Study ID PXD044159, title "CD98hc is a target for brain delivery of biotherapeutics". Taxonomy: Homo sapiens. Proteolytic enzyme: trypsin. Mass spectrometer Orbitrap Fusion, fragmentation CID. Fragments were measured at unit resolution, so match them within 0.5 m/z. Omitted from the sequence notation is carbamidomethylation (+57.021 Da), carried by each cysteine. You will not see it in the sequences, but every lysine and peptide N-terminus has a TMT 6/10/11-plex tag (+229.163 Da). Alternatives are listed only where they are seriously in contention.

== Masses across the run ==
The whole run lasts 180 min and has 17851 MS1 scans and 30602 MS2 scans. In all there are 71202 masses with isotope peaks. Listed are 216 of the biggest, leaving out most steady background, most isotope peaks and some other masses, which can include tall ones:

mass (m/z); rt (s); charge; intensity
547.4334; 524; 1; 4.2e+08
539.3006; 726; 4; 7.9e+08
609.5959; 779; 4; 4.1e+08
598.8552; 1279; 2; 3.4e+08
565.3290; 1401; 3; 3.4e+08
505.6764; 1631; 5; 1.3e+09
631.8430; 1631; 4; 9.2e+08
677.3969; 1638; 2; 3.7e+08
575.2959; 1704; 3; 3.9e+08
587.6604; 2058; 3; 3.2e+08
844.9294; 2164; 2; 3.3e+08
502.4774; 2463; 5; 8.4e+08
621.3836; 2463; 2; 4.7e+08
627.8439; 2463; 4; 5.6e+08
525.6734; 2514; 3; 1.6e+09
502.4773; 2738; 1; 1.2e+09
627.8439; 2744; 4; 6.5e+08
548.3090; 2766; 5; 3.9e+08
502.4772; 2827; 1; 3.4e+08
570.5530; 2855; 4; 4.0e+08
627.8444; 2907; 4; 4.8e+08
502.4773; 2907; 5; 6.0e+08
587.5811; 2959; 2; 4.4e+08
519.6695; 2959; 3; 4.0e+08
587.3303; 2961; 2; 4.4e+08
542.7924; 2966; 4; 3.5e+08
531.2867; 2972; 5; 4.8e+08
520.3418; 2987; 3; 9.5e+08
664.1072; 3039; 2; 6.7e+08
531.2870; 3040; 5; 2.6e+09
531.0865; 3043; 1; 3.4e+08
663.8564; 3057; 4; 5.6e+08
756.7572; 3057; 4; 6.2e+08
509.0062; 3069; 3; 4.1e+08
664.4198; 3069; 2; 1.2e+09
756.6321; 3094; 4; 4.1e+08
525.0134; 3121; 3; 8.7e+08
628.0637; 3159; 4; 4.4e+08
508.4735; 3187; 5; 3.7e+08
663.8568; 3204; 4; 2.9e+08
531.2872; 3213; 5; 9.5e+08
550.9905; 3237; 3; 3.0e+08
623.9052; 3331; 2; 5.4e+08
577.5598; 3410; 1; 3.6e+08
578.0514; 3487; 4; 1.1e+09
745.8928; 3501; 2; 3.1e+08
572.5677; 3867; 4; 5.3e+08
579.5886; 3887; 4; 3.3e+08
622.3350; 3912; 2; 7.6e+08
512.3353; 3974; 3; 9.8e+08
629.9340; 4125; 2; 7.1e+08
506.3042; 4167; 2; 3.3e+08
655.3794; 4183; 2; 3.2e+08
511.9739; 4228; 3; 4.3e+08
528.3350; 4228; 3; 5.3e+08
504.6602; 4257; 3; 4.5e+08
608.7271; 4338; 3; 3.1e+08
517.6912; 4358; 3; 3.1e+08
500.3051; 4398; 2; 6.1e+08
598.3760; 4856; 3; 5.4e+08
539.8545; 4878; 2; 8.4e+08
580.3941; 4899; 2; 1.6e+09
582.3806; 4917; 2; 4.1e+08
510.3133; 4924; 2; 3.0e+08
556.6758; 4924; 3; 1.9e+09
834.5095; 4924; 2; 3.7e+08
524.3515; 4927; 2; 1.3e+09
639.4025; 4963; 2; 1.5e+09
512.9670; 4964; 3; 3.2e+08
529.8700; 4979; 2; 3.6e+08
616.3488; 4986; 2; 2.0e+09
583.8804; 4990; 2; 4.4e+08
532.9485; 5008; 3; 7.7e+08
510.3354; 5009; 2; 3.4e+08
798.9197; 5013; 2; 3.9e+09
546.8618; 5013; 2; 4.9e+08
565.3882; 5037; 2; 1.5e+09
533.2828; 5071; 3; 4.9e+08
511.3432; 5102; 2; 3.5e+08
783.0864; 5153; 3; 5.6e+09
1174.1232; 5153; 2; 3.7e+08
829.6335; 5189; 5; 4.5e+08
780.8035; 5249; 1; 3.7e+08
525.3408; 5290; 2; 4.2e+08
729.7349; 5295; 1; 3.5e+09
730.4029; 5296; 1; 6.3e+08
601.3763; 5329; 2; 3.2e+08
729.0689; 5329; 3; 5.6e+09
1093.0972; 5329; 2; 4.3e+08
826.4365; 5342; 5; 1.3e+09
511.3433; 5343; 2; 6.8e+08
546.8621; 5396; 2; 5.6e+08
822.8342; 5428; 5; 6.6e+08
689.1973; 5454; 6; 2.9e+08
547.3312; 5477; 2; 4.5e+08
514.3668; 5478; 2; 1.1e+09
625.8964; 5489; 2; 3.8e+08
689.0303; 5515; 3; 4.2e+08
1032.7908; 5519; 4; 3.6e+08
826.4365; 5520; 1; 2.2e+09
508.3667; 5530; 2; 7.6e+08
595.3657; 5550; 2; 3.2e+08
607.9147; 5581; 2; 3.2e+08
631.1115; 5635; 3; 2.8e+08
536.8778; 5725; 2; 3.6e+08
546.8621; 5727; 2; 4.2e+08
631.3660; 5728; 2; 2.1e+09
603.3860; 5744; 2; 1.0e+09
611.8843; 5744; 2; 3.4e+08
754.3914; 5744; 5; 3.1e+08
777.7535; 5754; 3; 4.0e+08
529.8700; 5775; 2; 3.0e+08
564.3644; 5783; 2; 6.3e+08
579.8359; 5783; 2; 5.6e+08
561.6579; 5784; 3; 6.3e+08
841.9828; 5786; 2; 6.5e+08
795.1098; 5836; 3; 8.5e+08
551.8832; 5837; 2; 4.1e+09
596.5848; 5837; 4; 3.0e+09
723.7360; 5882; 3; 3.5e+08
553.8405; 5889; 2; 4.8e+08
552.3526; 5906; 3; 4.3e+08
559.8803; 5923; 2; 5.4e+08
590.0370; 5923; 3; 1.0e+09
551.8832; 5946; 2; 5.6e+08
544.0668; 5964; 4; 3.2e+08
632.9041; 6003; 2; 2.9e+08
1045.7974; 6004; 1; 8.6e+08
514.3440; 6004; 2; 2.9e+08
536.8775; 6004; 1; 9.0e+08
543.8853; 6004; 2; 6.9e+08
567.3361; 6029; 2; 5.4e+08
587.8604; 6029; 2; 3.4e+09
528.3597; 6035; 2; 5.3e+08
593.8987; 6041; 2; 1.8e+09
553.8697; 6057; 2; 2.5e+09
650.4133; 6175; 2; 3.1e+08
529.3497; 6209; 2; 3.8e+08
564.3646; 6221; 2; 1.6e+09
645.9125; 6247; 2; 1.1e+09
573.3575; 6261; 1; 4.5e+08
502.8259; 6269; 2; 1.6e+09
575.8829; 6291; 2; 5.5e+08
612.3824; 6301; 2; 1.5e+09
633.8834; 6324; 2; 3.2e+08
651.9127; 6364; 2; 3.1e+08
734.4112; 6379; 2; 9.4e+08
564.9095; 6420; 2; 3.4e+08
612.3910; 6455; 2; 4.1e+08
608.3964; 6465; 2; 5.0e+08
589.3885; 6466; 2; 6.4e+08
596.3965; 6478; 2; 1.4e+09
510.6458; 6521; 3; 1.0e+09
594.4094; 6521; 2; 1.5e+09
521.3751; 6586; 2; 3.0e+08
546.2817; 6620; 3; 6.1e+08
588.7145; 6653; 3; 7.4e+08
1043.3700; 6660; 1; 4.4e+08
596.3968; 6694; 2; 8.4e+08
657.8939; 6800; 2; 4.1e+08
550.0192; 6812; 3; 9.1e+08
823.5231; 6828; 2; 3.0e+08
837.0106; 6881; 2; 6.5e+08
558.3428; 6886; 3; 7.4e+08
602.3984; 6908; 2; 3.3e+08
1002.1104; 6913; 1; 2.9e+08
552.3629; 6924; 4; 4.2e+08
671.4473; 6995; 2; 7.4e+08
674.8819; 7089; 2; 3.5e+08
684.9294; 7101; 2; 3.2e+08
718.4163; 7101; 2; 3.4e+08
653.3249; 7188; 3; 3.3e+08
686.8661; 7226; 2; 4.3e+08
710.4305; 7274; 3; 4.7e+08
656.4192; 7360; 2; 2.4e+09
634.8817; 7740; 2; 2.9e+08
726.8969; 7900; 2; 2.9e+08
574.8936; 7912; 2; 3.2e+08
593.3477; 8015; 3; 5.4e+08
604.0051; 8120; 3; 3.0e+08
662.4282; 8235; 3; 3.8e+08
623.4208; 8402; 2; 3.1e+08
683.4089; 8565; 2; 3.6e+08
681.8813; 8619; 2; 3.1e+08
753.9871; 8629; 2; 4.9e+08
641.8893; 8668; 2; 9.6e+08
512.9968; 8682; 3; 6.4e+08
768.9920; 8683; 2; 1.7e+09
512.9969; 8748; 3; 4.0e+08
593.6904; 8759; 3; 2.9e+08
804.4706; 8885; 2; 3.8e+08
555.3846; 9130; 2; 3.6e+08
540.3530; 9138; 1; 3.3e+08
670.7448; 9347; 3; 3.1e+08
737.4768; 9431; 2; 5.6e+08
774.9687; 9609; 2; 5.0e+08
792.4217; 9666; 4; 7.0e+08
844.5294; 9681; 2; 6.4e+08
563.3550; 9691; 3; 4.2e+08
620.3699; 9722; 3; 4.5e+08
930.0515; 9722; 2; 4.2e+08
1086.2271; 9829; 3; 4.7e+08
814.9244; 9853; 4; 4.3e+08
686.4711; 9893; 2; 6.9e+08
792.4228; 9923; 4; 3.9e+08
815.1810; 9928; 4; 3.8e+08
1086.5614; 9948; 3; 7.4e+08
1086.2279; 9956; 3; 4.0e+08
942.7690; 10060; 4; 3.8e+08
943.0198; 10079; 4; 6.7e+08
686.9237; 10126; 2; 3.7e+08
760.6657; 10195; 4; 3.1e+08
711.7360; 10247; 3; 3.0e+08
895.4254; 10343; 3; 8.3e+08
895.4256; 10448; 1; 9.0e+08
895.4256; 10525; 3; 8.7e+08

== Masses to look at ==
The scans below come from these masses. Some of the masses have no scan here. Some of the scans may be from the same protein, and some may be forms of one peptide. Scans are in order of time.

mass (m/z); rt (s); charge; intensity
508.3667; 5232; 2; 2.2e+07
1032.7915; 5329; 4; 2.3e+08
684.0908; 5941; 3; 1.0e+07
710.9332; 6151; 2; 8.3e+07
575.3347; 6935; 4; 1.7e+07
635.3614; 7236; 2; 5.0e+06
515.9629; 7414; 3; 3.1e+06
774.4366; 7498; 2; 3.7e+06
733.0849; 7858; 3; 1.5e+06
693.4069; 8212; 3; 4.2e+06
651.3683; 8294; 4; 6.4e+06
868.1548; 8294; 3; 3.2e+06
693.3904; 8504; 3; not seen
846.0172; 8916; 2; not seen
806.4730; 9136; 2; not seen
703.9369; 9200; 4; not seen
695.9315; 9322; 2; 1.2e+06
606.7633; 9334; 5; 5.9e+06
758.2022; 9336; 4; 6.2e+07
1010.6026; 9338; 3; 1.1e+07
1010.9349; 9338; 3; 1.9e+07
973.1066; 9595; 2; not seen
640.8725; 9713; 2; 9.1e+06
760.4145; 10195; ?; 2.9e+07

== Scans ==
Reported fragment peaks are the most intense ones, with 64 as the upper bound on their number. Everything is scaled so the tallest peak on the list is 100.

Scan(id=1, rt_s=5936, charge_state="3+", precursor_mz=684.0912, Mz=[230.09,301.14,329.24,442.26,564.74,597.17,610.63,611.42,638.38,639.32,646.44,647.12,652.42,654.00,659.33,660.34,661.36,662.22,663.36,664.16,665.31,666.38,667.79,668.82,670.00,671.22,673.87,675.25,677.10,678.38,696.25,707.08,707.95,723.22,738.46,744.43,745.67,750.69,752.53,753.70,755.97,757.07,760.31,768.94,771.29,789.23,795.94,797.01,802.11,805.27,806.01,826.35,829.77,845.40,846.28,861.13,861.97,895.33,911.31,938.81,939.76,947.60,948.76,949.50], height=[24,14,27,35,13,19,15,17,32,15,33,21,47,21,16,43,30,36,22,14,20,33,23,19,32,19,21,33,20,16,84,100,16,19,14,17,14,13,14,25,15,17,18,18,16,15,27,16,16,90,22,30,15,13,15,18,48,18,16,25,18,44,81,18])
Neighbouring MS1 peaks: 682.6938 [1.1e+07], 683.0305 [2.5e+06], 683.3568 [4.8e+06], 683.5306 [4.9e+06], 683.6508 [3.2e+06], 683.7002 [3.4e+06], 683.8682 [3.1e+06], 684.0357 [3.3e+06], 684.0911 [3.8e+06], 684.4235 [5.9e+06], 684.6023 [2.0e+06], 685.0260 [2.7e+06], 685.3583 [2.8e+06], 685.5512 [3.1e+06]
Rank 1: VLPVPQKAVPYPQR
Certainty: almost certain
Competing matches: nothing close
Fragment annotation: 707.08 [y10²⁺] | 805.27 [y12²⁺] | 696.25 [b9²⁺] | 861.97 [y13²⁺] | 660.34 [y5] | 442.26 [b2] | 646.44 [b8²⁺] | 638.38 [b4] | 826.35 [b11²⁺] | 329.24 [b1] | 938.81 [b13²⁺] | 744.43 [b10²⁺] | 678.38 [prec-H2O³⁺] | 639.32 [b4+i] | 301.14 [a1]

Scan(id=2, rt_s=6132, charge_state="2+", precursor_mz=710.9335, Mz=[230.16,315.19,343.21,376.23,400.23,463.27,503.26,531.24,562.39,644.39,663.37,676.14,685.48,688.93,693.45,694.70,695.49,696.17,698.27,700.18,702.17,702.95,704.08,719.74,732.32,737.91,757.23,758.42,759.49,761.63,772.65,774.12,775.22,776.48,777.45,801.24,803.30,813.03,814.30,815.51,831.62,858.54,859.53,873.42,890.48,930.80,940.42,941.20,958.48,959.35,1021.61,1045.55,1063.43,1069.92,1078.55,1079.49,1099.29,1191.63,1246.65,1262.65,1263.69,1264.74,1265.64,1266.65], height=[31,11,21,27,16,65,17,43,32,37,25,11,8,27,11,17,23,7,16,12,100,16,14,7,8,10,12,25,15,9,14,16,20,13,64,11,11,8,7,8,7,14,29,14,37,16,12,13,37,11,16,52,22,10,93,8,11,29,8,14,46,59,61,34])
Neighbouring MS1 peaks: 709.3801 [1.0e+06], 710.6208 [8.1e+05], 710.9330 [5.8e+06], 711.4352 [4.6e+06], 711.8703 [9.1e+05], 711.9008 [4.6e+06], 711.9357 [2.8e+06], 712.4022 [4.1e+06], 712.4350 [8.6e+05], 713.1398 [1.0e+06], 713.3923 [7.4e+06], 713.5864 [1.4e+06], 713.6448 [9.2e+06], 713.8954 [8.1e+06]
Rank 1: LGMLNTVSK
Certainty: almost certain
Competing matches: nothing close
Fragment annotation: 702.17 [prec-H2O²⁺] | 1078.55 [y8] | 463.27 [y2] | 777.45 [y5] | 1045.55 [b8] | 531.24 [b3] | 890.48 [y6] | 644.39 [b4] | 958.48 [b7] | 562.39 [y3] | 859.53 [b6] | 376.23 [y1] | 663.37 [y4] | 758.42 [b5] | 343.21 [b1] | 503.26 [a3] | 1021.61 [y7] | 400.23 [b2] | 759.49 [b5+i] | 940.42 [b7-H2O] | 315.19 [a1] | 959.35 [b7+i] | 1079.49 [y8+i]

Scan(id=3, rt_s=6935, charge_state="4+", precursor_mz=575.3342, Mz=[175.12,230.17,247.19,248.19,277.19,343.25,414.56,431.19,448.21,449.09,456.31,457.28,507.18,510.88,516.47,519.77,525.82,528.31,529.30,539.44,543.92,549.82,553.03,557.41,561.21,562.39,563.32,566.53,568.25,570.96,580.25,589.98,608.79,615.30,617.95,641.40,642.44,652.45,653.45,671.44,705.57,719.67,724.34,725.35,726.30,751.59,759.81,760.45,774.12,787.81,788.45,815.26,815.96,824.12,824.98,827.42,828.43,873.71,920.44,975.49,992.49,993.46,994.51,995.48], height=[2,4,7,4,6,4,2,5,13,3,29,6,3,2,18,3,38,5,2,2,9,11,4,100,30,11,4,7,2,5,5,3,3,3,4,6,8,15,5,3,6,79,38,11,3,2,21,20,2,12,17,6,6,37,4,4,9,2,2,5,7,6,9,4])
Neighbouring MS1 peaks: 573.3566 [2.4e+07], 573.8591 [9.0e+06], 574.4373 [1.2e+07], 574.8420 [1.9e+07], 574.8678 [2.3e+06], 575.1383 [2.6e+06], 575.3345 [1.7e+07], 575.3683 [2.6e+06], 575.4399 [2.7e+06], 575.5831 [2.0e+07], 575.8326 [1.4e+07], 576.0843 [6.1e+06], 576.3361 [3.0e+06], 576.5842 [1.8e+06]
Rank 1: ILPVQAIRPGYHYICLR
Certainty: almost certain
Competing matches: nothing close
Fragment annotation: 719.67 [b11²⁺] | 525.82 [b12³⁺] | 724.34 [y5] | 824.12 [y13²⁺] | 561.21 [y4] | 456.31 [b2] | 759.81 [y12²⁺] | 788.45 [b12²⁺] | 652.45 [b4] | 448.21 [y3] | 725.35 [y5+i] | 549.82 [y13³⁺] | 562.39 [y4+i] | 457.28 [b2+i] | 653.45 [b4+i] | 343.25 [b1] | 449.09 [y3+i] | 175.12 [y1]

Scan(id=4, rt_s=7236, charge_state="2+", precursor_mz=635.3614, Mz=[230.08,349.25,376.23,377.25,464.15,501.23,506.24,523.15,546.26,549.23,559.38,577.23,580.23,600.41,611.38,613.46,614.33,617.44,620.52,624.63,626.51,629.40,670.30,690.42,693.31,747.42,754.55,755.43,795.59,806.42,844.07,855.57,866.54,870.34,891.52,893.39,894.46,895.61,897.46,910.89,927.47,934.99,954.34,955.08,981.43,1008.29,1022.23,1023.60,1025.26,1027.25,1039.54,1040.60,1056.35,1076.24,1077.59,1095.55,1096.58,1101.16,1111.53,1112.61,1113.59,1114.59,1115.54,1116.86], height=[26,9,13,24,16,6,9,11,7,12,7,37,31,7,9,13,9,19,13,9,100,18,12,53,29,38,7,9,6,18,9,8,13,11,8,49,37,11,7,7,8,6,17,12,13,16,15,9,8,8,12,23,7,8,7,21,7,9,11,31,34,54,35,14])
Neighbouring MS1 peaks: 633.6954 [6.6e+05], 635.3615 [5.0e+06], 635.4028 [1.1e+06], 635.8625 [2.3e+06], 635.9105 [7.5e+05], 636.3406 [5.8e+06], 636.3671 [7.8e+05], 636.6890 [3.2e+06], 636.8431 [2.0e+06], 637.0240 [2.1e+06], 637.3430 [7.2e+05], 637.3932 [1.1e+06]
Rank 1: FSIIGFSNR
Certainty: almost certain
Competing matches: nothing close
Fragment annotation: 626.51 [prec-H2O²⁺] | 690.42 [b4] | 893.39 [y8] | 747.42 [b5] | 577.23 [b3] | 580.23 [y5] | 693.31 [y6] | 377.25 [b1] | 1095.55 [b8] | 806.42 [y7] | 464.15 [b2] | 981.43 [b7] | 376.23 [y3] | 549.23 [a3] | 523.15 [y4] | 349.25 [a1] | 559.38 [b3-H2O] | 1077.59 [b8-H2O] | 1096.58 [b8+i]

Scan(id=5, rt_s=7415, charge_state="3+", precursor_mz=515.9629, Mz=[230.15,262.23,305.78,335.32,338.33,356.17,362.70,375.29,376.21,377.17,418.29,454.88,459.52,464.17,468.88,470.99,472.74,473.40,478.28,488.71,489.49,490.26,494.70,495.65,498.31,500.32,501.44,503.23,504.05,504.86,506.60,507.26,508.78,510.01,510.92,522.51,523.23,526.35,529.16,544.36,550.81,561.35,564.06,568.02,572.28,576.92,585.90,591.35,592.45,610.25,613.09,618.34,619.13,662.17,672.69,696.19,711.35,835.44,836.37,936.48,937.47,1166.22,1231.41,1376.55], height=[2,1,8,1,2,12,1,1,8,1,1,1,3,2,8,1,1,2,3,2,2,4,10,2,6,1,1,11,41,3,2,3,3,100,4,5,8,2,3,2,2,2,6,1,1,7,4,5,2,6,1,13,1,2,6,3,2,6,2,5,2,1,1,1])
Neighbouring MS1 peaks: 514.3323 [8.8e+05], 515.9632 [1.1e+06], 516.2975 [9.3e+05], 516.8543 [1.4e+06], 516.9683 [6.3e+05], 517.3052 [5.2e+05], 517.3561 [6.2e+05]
Rank 1: FLTPFTSM[Oxidation]K
Certainty: almost certain
Competing matches: nothing close
Fragment annotation: 510.01 [prec-H2O³⁺] | 356.17 [y4²⁺] | 503.23 [b7-H2O²⁺] | 376.21 [y1] | 305.78 [y3²⁺] | 468.88 [b6²⁺] | 523.23 [y2] | 835.44 [b5] | 610.25 [y3] | 591.35 [b3] | 936.48 [b6] | 490.26 [b2] | 478.28 [y6²⁺] | 836.37 [b5+i] | 711.35 [y4] | 937.47 [b6+i] | 592.45 [b3+i]

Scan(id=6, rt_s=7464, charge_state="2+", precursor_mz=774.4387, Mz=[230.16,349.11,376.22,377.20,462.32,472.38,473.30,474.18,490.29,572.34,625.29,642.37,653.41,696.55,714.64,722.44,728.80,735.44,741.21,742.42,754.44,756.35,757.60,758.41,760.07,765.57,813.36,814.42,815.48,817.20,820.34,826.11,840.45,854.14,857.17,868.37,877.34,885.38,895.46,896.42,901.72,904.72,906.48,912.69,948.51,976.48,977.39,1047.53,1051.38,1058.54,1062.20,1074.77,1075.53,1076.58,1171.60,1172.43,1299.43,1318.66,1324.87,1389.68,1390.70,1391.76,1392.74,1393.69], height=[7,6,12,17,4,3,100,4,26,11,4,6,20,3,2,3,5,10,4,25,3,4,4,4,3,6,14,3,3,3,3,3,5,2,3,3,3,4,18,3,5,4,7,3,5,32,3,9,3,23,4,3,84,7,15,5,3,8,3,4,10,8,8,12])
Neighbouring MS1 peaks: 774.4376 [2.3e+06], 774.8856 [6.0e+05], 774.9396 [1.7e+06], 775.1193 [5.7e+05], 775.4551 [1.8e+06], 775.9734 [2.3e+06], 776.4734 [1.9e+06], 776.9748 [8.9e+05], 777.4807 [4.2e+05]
Rank 1: FLYCYVPK
Certainty: almost certain
Competing matches: nothing close
Fragment annotation: 473.30 [y2] | 1075.53 [b6] | 976.48 [b5] | 490.29 [b2] | 1058.54 [y6] | 653.41 [b3] | 895.46 [y5] | 377.20 [b1] | 1171.60 [y7] | 813.36 [b4] | 376.22 [y1] | 572.34 [y3] | 735.44 [y4] | 1047.53 [a6] | 1076.58 [b6+i] | 765.57 [prec-H2O²⁺] | 948.51 [a5] | 474.18 [y2+i] | 625.29 [a3] | 462.32 [a2] | 977.39 [b5+i] | 472.38 [b2-H2O] | 896.42 [y5+i] | 814.42 [b4+i]

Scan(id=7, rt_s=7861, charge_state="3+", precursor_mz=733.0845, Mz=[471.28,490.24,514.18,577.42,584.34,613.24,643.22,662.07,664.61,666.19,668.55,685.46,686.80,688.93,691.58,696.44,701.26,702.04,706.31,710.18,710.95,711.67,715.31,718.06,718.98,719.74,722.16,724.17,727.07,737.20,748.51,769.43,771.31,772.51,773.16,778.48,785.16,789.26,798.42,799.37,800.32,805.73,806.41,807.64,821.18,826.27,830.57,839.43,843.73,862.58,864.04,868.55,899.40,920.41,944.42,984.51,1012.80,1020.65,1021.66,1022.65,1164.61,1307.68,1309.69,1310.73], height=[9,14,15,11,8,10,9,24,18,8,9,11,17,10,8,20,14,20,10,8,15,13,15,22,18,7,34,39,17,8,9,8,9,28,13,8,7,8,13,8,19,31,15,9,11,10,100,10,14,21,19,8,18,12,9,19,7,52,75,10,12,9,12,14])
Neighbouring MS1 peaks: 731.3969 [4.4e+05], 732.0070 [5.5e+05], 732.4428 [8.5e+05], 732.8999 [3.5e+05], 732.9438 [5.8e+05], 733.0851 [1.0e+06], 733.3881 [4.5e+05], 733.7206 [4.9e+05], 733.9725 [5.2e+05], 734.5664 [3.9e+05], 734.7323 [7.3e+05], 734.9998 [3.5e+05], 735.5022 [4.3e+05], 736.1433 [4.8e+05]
Rank 1: GAILTTMLATRN[Deamidated]FSGGK
Certainty: almost certain
Competing matches: nothing close
Fragment annotation: 724.17 [y5] | 864.04 [y14²⁺] | 490.24 [y3] | 920.41 [y15²⁺] | 685.46 [b5] | 577.42 [y4] | 706.31 [y11²⁺ or y5-H2O] | 839.43 [y6] | 471.28 [b3] | 769.43 [b6-NH3]

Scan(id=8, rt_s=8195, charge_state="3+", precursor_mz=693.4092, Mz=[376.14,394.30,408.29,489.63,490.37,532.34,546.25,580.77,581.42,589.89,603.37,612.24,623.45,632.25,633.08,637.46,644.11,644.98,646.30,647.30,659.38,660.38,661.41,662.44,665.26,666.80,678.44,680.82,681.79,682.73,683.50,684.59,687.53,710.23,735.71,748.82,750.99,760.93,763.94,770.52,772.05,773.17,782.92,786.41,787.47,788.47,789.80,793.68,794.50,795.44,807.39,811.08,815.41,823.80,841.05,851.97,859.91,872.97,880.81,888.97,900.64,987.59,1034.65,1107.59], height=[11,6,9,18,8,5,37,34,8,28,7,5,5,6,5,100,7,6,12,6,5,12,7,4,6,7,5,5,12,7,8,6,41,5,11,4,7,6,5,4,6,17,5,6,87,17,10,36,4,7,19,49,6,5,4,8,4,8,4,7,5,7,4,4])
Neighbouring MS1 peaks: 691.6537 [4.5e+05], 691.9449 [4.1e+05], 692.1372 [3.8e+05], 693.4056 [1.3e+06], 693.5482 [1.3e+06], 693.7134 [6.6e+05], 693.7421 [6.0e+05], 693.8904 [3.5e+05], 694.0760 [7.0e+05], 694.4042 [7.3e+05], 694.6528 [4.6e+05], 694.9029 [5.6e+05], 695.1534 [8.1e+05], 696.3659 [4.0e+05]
Rank 1: TISFHYLSLPSNLK
Certainty: almost certain
Competing matches: nothing close
Fragment annotation: 637.46 [b9-H2O²⁺] | 787.47 [y5] | 687.53 [prec-H2O³⁺] | 546.25 [b7²⁺] | 580.77 [b8-H2O²⁺] | 589.89 [b8²⁺] | 489.63 [b6²⁺ or y2] | 788.47 [y5+i] | 660.38 [b4-H2O] | 646.30 [b9²⁺] | 376.14 [y1] | 408.29 [b5²⁺] | 851.97 [b13²⁺] | 795.44 [b12²⁺] | 987.59 [y7] | 603.37 [y3] | 815.41 [b5] | 900.64 [y6] | 678.44 [b4]

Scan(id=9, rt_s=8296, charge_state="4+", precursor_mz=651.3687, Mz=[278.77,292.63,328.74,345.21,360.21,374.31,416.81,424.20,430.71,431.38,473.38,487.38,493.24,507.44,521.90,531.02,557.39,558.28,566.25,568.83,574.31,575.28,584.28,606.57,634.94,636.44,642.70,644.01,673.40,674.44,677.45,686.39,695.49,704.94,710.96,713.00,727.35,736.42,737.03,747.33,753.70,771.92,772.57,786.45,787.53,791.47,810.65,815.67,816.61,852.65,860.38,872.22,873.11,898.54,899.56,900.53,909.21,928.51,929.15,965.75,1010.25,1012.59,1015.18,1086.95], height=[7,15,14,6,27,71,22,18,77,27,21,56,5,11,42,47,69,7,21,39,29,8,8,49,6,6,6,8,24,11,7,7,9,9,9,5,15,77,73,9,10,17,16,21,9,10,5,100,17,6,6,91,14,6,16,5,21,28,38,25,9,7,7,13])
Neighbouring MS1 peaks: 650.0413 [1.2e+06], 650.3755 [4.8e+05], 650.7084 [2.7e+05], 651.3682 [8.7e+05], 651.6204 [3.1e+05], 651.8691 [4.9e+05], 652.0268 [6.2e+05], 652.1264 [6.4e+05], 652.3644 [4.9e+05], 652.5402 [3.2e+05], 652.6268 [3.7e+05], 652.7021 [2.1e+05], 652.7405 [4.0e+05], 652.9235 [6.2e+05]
Rank 1: GHCYLLSAPGPHALLLVTQLGR
Certainty: almost certain
Competing matches: nothing close
Fragment annotation: 815.67 [y16²⁺] | 872.22 [y17²⁺] | 430.71 [b5²⁺] | 736.42 [y14²⁺] | 374.31 [b4²⁺] | 487.38 [b6²⁺] | 606.57 [b15³⁺] | 531.02 [b7²⁺ or b13³⁺] | 568.83 [b14³⁺] | 574.31 [y5] | 928.51 [y18²⁺] | 965.75 [b16²⁺] | 673.40 [y6] | 473.38 [y4] | 566.25 [b3-H2O or b8²⁺] | 786.45 [y7] | 909.21 [b15²⁺] | 424.20 [b2] | 771.92 [y15²⁺] | 899.56 [y8] | 727.35 [y20³⁺ or y14-H2O²⁺] | 292.63 [b3²⁺] | 674.44 [y6+i] | 753.70 [b19³⁺] | 1010.25 [y19²⁺] | 747.33 [b4] | 710.96 [b18³⁺] | 787.53 [y7+i] | 584.28 [b3] | 575.28 [y5+i] | 1015.18 [b17²⁺] | 1012.59 [y9] | 345.21 [y3] | 860.38 [b5] | 852.65 [b14²⁺] | 900.53 [y8+i]

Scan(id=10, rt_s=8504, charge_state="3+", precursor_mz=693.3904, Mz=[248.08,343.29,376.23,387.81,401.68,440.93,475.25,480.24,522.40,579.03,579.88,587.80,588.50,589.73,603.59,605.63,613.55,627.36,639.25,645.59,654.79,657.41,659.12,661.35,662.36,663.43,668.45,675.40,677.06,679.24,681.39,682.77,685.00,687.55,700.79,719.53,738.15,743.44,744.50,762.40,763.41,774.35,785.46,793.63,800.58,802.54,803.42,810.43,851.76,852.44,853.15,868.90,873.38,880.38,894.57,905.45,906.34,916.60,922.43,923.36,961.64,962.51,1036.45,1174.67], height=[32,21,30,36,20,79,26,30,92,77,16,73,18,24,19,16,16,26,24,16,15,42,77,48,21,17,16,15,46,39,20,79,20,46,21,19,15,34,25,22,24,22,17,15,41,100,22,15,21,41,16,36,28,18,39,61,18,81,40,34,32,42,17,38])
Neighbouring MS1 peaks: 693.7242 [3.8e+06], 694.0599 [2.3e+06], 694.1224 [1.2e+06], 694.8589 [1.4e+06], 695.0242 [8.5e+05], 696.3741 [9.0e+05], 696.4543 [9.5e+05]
Rank 1: LTWLHYLCTGEVK
Certainty: almost certain
Competing matches: nothing close
Fragment annotation: 802.54 [b11²⁺] | 522.40 [b6²⁺] | 440.93 [b5²⁺] | 659.12 [b8²⁺] | 579.03 [b7²⁺] | 661.35 [y4] | 687.55 [prec-H2O³⁺] | 922.43 [y6] | 868.90 [y12²⁺] | 743.44 [b4] | 376.23 [y1] | 475.25 [y2] | 762.40 [y5] | 851.76 [b12²⁺] | 662.36 [y4+i] | 343.29 [b1] | 880.38 [b5] | 668.45 [y9²⁺] | 793.63 [b11-H2O²⁺] | 738.15 [b10²⁺]

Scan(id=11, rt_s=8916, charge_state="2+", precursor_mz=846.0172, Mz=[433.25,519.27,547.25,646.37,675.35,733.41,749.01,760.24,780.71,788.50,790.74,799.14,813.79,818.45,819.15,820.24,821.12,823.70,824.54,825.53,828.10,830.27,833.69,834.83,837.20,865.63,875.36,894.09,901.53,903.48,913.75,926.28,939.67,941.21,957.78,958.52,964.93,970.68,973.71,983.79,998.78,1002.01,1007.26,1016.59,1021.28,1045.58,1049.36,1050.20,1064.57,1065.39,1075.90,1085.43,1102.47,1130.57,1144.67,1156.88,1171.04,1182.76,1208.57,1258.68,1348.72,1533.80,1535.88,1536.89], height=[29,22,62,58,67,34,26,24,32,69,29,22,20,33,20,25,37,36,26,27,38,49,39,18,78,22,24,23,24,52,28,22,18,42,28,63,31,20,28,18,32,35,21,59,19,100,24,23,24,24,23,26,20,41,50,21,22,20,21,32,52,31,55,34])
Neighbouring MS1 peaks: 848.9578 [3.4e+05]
Rank 1: LGFVSGLINQGK
Certainty: almost certain
Competing matches: nothing close
Fragment annotation: 1045.58 [y8] | 837.20 [prec-H2O²⁺] | 788.50 [y5] | 675.35 [y4] | 958.52 [y7] | 547.25 [b3] | 1016.59 [b8] | 646.37 [b4] | 1348.72 [y11] | 903.48 [b7] | 1144.67 [y9] | 1130.57 [b9] | 733.41 [b5] | 1258.68 [b10] | 433.25 [y2] | 901.53 [y6] | 519.27 [a3]

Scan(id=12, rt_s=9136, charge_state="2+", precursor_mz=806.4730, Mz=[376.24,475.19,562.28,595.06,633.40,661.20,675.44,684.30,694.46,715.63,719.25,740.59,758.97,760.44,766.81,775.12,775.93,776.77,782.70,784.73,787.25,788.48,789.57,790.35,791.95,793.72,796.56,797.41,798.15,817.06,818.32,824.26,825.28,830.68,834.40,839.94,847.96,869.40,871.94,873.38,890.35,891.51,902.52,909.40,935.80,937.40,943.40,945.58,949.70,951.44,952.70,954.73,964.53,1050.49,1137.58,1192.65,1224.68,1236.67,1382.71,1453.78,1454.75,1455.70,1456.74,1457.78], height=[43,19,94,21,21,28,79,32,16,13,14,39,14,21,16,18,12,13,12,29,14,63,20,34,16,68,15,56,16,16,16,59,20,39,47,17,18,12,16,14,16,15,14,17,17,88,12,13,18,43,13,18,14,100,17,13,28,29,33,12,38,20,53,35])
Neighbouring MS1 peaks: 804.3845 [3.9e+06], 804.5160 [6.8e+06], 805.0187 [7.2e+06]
Rank 1: GTSWYIIWK
Certainty: almost certain
Competing matches: nothing close
Fragment annotation: 1050.49 [b7] | 562.28 [y2] | 937.40 [b6] | 675.44 [y3] | 788.48 [y4] | 824.26 [b5] | 797.41 [prec-H2O²⁺] | 376.24 [y1] | 951.44 [y5] | 1236.67 [b8] | 661.20 [b4] | 1224.68 [y7] | 789.57 [y4+i] | 825.28 [b5+i] | 475.19 [b3] | 909.40 [a6] | 1137.58 [y6]

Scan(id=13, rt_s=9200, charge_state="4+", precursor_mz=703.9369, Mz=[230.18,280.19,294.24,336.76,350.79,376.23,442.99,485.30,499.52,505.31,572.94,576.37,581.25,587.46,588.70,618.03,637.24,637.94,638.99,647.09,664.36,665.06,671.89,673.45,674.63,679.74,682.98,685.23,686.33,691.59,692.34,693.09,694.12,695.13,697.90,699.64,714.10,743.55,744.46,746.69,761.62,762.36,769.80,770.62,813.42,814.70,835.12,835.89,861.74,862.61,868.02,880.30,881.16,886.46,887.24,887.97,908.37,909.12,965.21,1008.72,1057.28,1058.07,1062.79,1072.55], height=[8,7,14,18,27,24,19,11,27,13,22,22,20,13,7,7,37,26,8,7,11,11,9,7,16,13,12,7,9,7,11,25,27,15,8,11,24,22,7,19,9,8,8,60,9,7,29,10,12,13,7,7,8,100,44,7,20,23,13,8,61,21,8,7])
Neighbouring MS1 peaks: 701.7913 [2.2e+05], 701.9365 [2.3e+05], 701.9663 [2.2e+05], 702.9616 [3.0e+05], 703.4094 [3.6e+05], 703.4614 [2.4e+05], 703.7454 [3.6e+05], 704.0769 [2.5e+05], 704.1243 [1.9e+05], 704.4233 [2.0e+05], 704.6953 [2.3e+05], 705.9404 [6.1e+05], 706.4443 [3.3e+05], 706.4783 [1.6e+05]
Rank 1: KIPSLFEIVVRPTGQLAEK
Certainty: almost certain
Competing matches: nothing close
Fragment annotation: 1057.28 [y17²⁺] | 770.62 [y12²⁺] | 637.24 [b7²⁺] | 835.12 [y13²⁺] | 350.79 [b2²⁺] | 499.52 [b5²⁺] | 694.12 [b8²⁺] | 376.23 [y1] | 714.10 [y11²⁺] | 743.55 [b9²⁺] | 572.94 [b6²⁺] | 576.37 [y3] | 581.25 [b11³⁺] | 442.99 [b4²⁺] | 746.69 [b16³⁺] | 294.24 [b1²⁺] | 505.31 [y2] | 965.21 [y15²⁺] | 587.46 [b1] | 664.36 [y10²⁺] | 813.42 [b18³⁺] | 1008.72 [y16²⁺] | 1062.79 [b15²⁺] | 1072.55 [y8]

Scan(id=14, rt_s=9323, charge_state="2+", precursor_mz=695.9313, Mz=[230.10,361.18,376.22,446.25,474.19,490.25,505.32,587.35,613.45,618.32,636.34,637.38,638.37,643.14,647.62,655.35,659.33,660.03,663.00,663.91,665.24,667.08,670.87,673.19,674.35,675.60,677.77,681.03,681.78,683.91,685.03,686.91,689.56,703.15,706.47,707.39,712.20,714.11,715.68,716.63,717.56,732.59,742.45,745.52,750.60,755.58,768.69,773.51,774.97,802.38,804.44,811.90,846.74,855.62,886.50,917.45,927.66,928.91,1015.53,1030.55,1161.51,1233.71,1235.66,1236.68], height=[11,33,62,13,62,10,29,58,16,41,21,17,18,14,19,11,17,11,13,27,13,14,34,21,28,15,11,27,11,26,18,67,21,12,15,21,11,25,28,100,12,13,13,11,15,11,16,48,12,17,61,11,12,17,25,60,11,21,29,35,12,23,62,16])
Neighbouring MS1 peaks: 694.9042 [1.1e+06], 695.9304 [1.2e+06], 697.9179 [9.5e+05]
Rank 1: MIIWLEK
Certainty: almost certain
Competing matches: nothing close
Fragment annotation: 686.91 [prec-H2O²⁺] | 474.19 [b2] | 376.22 [y1] | 804.44 [y4] | 917.45 [y5] | 587.35 [b3] | 773.51 [b4] | 618.32 [y3] | 1030.55 [y6] | 361.18 [b1] | 505.32 [y2] | 1015.53 [b6] | 886.50 [b5] | 446.25 [a2]

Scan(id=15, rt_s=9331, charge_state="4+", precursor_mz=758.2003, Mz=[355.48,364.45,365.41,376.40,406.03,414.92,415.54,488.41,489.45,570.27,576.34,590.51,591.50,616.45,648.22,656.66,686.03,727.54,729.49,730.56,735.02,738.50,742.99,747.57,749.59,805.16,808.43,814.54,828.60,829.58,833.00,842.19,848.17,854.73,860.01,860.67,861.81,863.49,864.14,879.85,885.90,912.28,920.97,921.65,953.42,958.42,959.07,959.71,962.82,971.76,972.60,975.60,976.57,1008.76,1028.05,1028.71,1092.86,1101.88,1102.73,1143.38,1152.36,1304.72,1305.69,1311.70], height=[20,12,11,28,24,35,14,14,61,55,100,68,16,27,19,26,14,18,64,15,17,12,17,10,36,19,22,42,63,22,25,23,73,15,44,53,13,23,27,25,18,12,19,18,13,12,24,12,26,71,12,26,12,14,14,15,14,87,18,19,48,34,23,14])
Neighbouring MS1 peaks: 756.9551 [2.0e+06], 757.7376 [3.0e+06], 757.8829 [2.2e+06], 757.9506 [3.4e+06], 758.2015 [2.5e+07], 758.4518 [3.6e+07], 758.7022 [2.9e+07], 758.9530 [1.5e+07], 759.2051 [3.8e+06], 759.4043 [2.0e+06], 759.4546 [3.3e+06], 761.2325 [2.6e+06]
Rank 1: SVSLIVFLTDGKPTVGETHTLK
Certainty: almost certain
Competing matches: nothing close
Fragment annotation: 576.34 [y12³⁺] | 1101.88 [b17²⁺ or y16²⁺] | 848.17 [b20³⁺] | 971.76 [y14²⁺] | 590.51 [y3] | 729.49 [b5] | 828.60 [y5 or b6] | 489.45 [y2] | 1152.36 [b18²⁺] | 860.01 [b12²⁺] | 814.54 [b19³⁺] | 414.92 [y5²⁺ or b6²⁺] | 1304.72 [b10] | 376.40 [y1] | 616.45 [b4] | 975.60 [b7] | 656.66 [y10²⁺] | 959.07 [b14²⁺] | 1305.69 [b10+i] | 863.49 [y12²⁺] | 1143.38 [b18-H2O²⁺] | 920.97 [y13²⁺] | 727.54 [y4] | 885.90 [b21³⁺] | 591.50 [y3+i] | 854.73 [y12-H2O²⁺] | 730.56 [b5+i] | 1092.86 [b17-H2O²⁺ or y16-H2O²⁺] | 1311.70 [y10] | 1008.76 [b15²⁺] | 976.57 [b7+i] | 364.45 [y4²⁺]

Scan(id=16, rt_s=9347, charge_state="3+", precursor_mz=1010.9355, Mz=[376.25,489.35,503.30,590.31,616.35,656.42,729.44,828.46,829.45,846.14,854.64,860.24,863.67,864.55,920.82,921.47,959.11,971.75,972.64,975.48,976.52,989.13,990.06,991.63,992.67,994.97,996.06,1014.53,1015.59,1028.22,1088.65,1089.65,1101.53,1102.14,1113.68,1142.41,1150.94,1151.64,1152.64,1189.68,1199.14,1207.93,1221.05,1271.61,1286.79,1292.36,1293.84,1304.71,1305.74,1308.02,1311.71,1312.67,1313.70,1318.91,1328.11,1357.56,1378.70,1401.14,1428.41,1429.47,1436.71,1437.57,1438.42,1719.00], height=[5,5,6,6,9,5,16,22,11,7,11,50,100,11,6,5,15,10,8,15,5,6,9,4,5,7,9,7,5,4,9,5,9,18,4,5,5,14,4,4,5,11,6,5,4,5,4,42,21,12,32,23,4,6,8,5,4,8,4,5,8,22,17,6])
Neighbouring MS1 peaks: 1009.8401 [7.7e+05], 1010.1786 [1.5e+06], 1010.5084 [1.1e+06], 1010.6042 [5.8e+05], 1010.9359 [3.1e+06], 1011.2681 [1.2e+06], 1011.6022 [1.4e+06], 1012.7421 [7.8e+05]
Rank 1: SVSLIVFLTDGKPTVGETHTLK selected as M+1
Certainty: almost certain
Competing matches: nothing close
Fragment annotation: 863.67 [y12²⁺] | 860.24 [b12²⁺] | 1304.71 [b10] | 1311.71 [y10] | 1312.67 [y10+i] | 828.46 [y5 or b6] | 1305.74 [b10+i] | 729.44 [b5] | 975.48 [b7] | 959.11 [b14²⁺] | 1151.64 [y17²⁺] | 1308.02 [y20²⁺] | 854.64 [y12-H2O²⁺] | 1207.93 [y18²⁺] | 971.75 [y14²⁺] | 616.35 [b4] | 1088.65 [b8] | 1101.53 [y16²⁺ or b17²⁺] | 1014.53 [y7] | 590.31 [y3] | 1318.91 [b21-H2O²⁺] | 503.30 [b3] | 1719.00 [b12] | 489.35 [y2] | 656.42 [y10²⁺] | 1089.65 [b8+i] | 1015.59 [y7+i] | 376.25 [y1] | 976.52 [b7+i] | 921.47 [y13²⁺] | 1189.68 [b9] | 1286.79 [b10-H2O] | 1113.68 [y8]

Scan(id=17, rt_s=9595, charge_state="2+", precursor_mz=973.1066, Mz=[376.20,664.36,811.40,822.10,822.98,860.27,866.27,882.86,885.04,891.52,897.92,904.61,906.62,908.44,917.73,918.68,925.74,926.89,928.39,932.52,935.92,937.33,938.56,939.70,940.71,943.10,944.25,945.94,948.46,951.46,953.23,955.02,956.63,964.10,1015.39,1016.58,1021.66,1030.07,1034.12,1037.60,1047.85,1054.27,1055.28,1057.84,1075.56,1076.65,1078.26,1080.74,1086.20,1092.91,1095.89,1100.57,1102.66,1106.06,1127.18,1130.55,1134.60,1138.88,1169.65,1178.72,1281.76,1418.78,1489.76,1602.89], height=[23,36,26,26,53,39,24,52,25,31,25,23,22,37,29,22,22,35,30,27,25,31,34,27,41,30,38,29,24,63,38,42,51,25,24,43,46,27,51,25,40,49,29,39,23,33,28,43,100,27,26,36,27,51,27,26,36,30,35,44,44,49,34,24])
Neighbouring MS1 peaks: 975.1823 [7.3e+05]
Rank 1: IIAHFLIQQYLK
Certainty: almost certain
Competing matches: nothing close
Fragment annotation: 1418.78 [y9] | 1021.66 [y6] | 1281.76 [y8] | 908.44 [y5] | 1134.60 [y7] | 664.36 [b4] | 1489.76 [y10] | 811.40 [b5] | 1037.60 [b7] | 964.10 [prec-H2O²⁺] | 1602.89 [y11] | 376.20 [y1]

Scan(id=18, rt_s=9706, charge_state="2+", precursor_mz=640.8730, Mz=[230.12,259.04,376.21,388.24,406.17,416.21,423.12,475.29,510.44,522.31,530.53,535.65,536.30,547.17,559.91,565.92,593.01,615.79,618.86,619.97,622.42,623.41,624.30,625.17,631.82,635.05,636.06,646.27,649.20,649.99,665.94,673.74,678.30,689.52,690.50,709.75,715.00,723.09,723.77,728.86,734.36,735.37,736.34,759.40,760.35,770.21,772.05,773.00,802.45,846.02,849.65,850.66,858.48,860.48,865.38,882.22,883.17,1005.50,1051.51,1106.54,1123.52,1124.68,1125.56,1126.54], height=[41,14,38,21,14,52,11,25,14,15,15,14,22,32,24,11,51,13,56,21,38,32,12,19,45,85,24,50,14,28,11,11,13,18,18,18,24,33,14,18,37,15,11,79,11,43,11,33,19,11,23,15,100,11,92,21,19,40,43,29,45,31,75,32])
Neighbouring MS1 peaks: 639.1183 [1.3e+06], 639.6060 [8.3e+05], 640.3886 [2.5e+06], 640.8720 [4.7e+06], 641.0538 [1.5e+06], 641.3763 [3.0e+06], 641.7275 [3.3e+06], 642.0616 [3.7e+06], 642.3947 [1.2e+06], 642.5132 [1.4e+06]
Rank 1: WMVIVFTR
Certainty: almost certain
Competing matches: nothing close
Fragment annotation: 858.48 [b5] | 865.38 [y7] | 759.40 [b4] | 416.21 [b1] | 646.27 [b3] | 631.82 [prec-H2O²⁺] | 1005.50 [b6] | 734.36 [y6] | 547.17 [b2] | 1106.54 [b7] | 388.24 [a1] | 735.37 [y6+i] | 522.31 [y4] | 259.04 [y2-NH3] | 406.17 [y3-NH3] | 423.12 [y3] | 760.35 [b4+i]

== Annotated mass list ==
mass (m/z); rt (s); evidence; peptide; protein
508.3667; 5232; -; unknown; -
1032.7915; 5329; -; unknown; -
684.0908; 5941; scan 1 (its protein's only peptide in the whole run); VLPVPQKAVPYPQR; CSN2 of Bos taurus, a contaminant (rests on one peptide)
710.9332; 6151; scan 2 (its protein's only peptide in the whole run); LGMLNTVSK; SH3GL3 (rests on one peptide)
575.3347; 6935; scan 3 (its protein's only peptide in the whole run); ILPVQAIRPGYHYICLR; PLCB1 (rests on one peptide)
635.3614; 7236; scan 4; FSIIGFSNR; ITIH5
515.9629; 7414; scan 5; FLTPFTSM[Oxidation]K; ITIH5
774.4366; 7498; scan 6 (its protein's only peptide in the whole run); FLYCYVPK; CHST14 (rests on one peptide)
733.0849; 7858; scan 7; GAILTTMLATRN[Deamidated]FSGGK; CAMK2A
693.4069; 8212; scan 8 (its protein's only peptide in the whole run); TISFHYLSLPSNLK; FBLN7 (rests on one peptide)
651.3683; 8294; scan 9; GHCYLLSAPGPHALLLVTQLGR; GIMAP1
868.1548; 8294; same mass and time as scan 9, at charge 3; GHCYLLSAPGPHALLLVTQLGR; GIMAP1
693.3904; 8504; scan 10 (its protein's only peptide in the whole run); LTWLHYLCTGEVK; CUL2 (rests on one peptide)
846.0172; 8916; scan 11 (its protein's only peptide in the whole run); LGFVSGLINQGK; ATP6V0A2 (rests on one peptide)
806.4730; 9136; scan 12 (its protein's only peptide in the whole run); GTSWYIIWK; RAPGEF3 (rests on one peptide)
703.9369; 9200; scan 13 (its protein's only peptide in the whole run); KIPSLFEIVVRPTGQLAEK; ZC3H4 (rests on one peptide)
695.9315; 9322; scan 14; MIIWLEK; TMEM245
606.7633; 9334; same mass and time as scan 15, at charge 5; SVSLIVFLTDGKPTVGETHTLK; ITIH5
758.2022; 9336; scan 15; SVSLIVFLTDGKPTVGETHTLK; ITIH5
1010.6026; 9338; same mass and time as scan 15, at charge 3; SVSLIVFLTDGKPTVGETHTLK; ITIH5
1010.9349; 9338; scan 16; SVSLIVFLTDGKPTVGETHTLK selected as M+1; ITIH5
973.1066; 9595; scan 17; IIAHFLIQQYLK; RECQL
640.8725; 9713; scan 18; WMVIVFTR; GIMAP1
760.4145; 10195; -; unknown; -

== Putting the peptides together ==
- Scans 4, 5, 15 and 16: 3 peptides of Inter-alpha-trypsin inhibitor heavy chain H5 (ITIH5, Q86UX2). These scans cover residues 331-339, 397-418 and 614-622 of its 942 residues.
- Scans 9 and 18: 2 peptides of GTPase IMAP family member 1 (GIMAP1, Q8WWP7). These scans cover residues 102-123 and 146-153 of its 306 residues.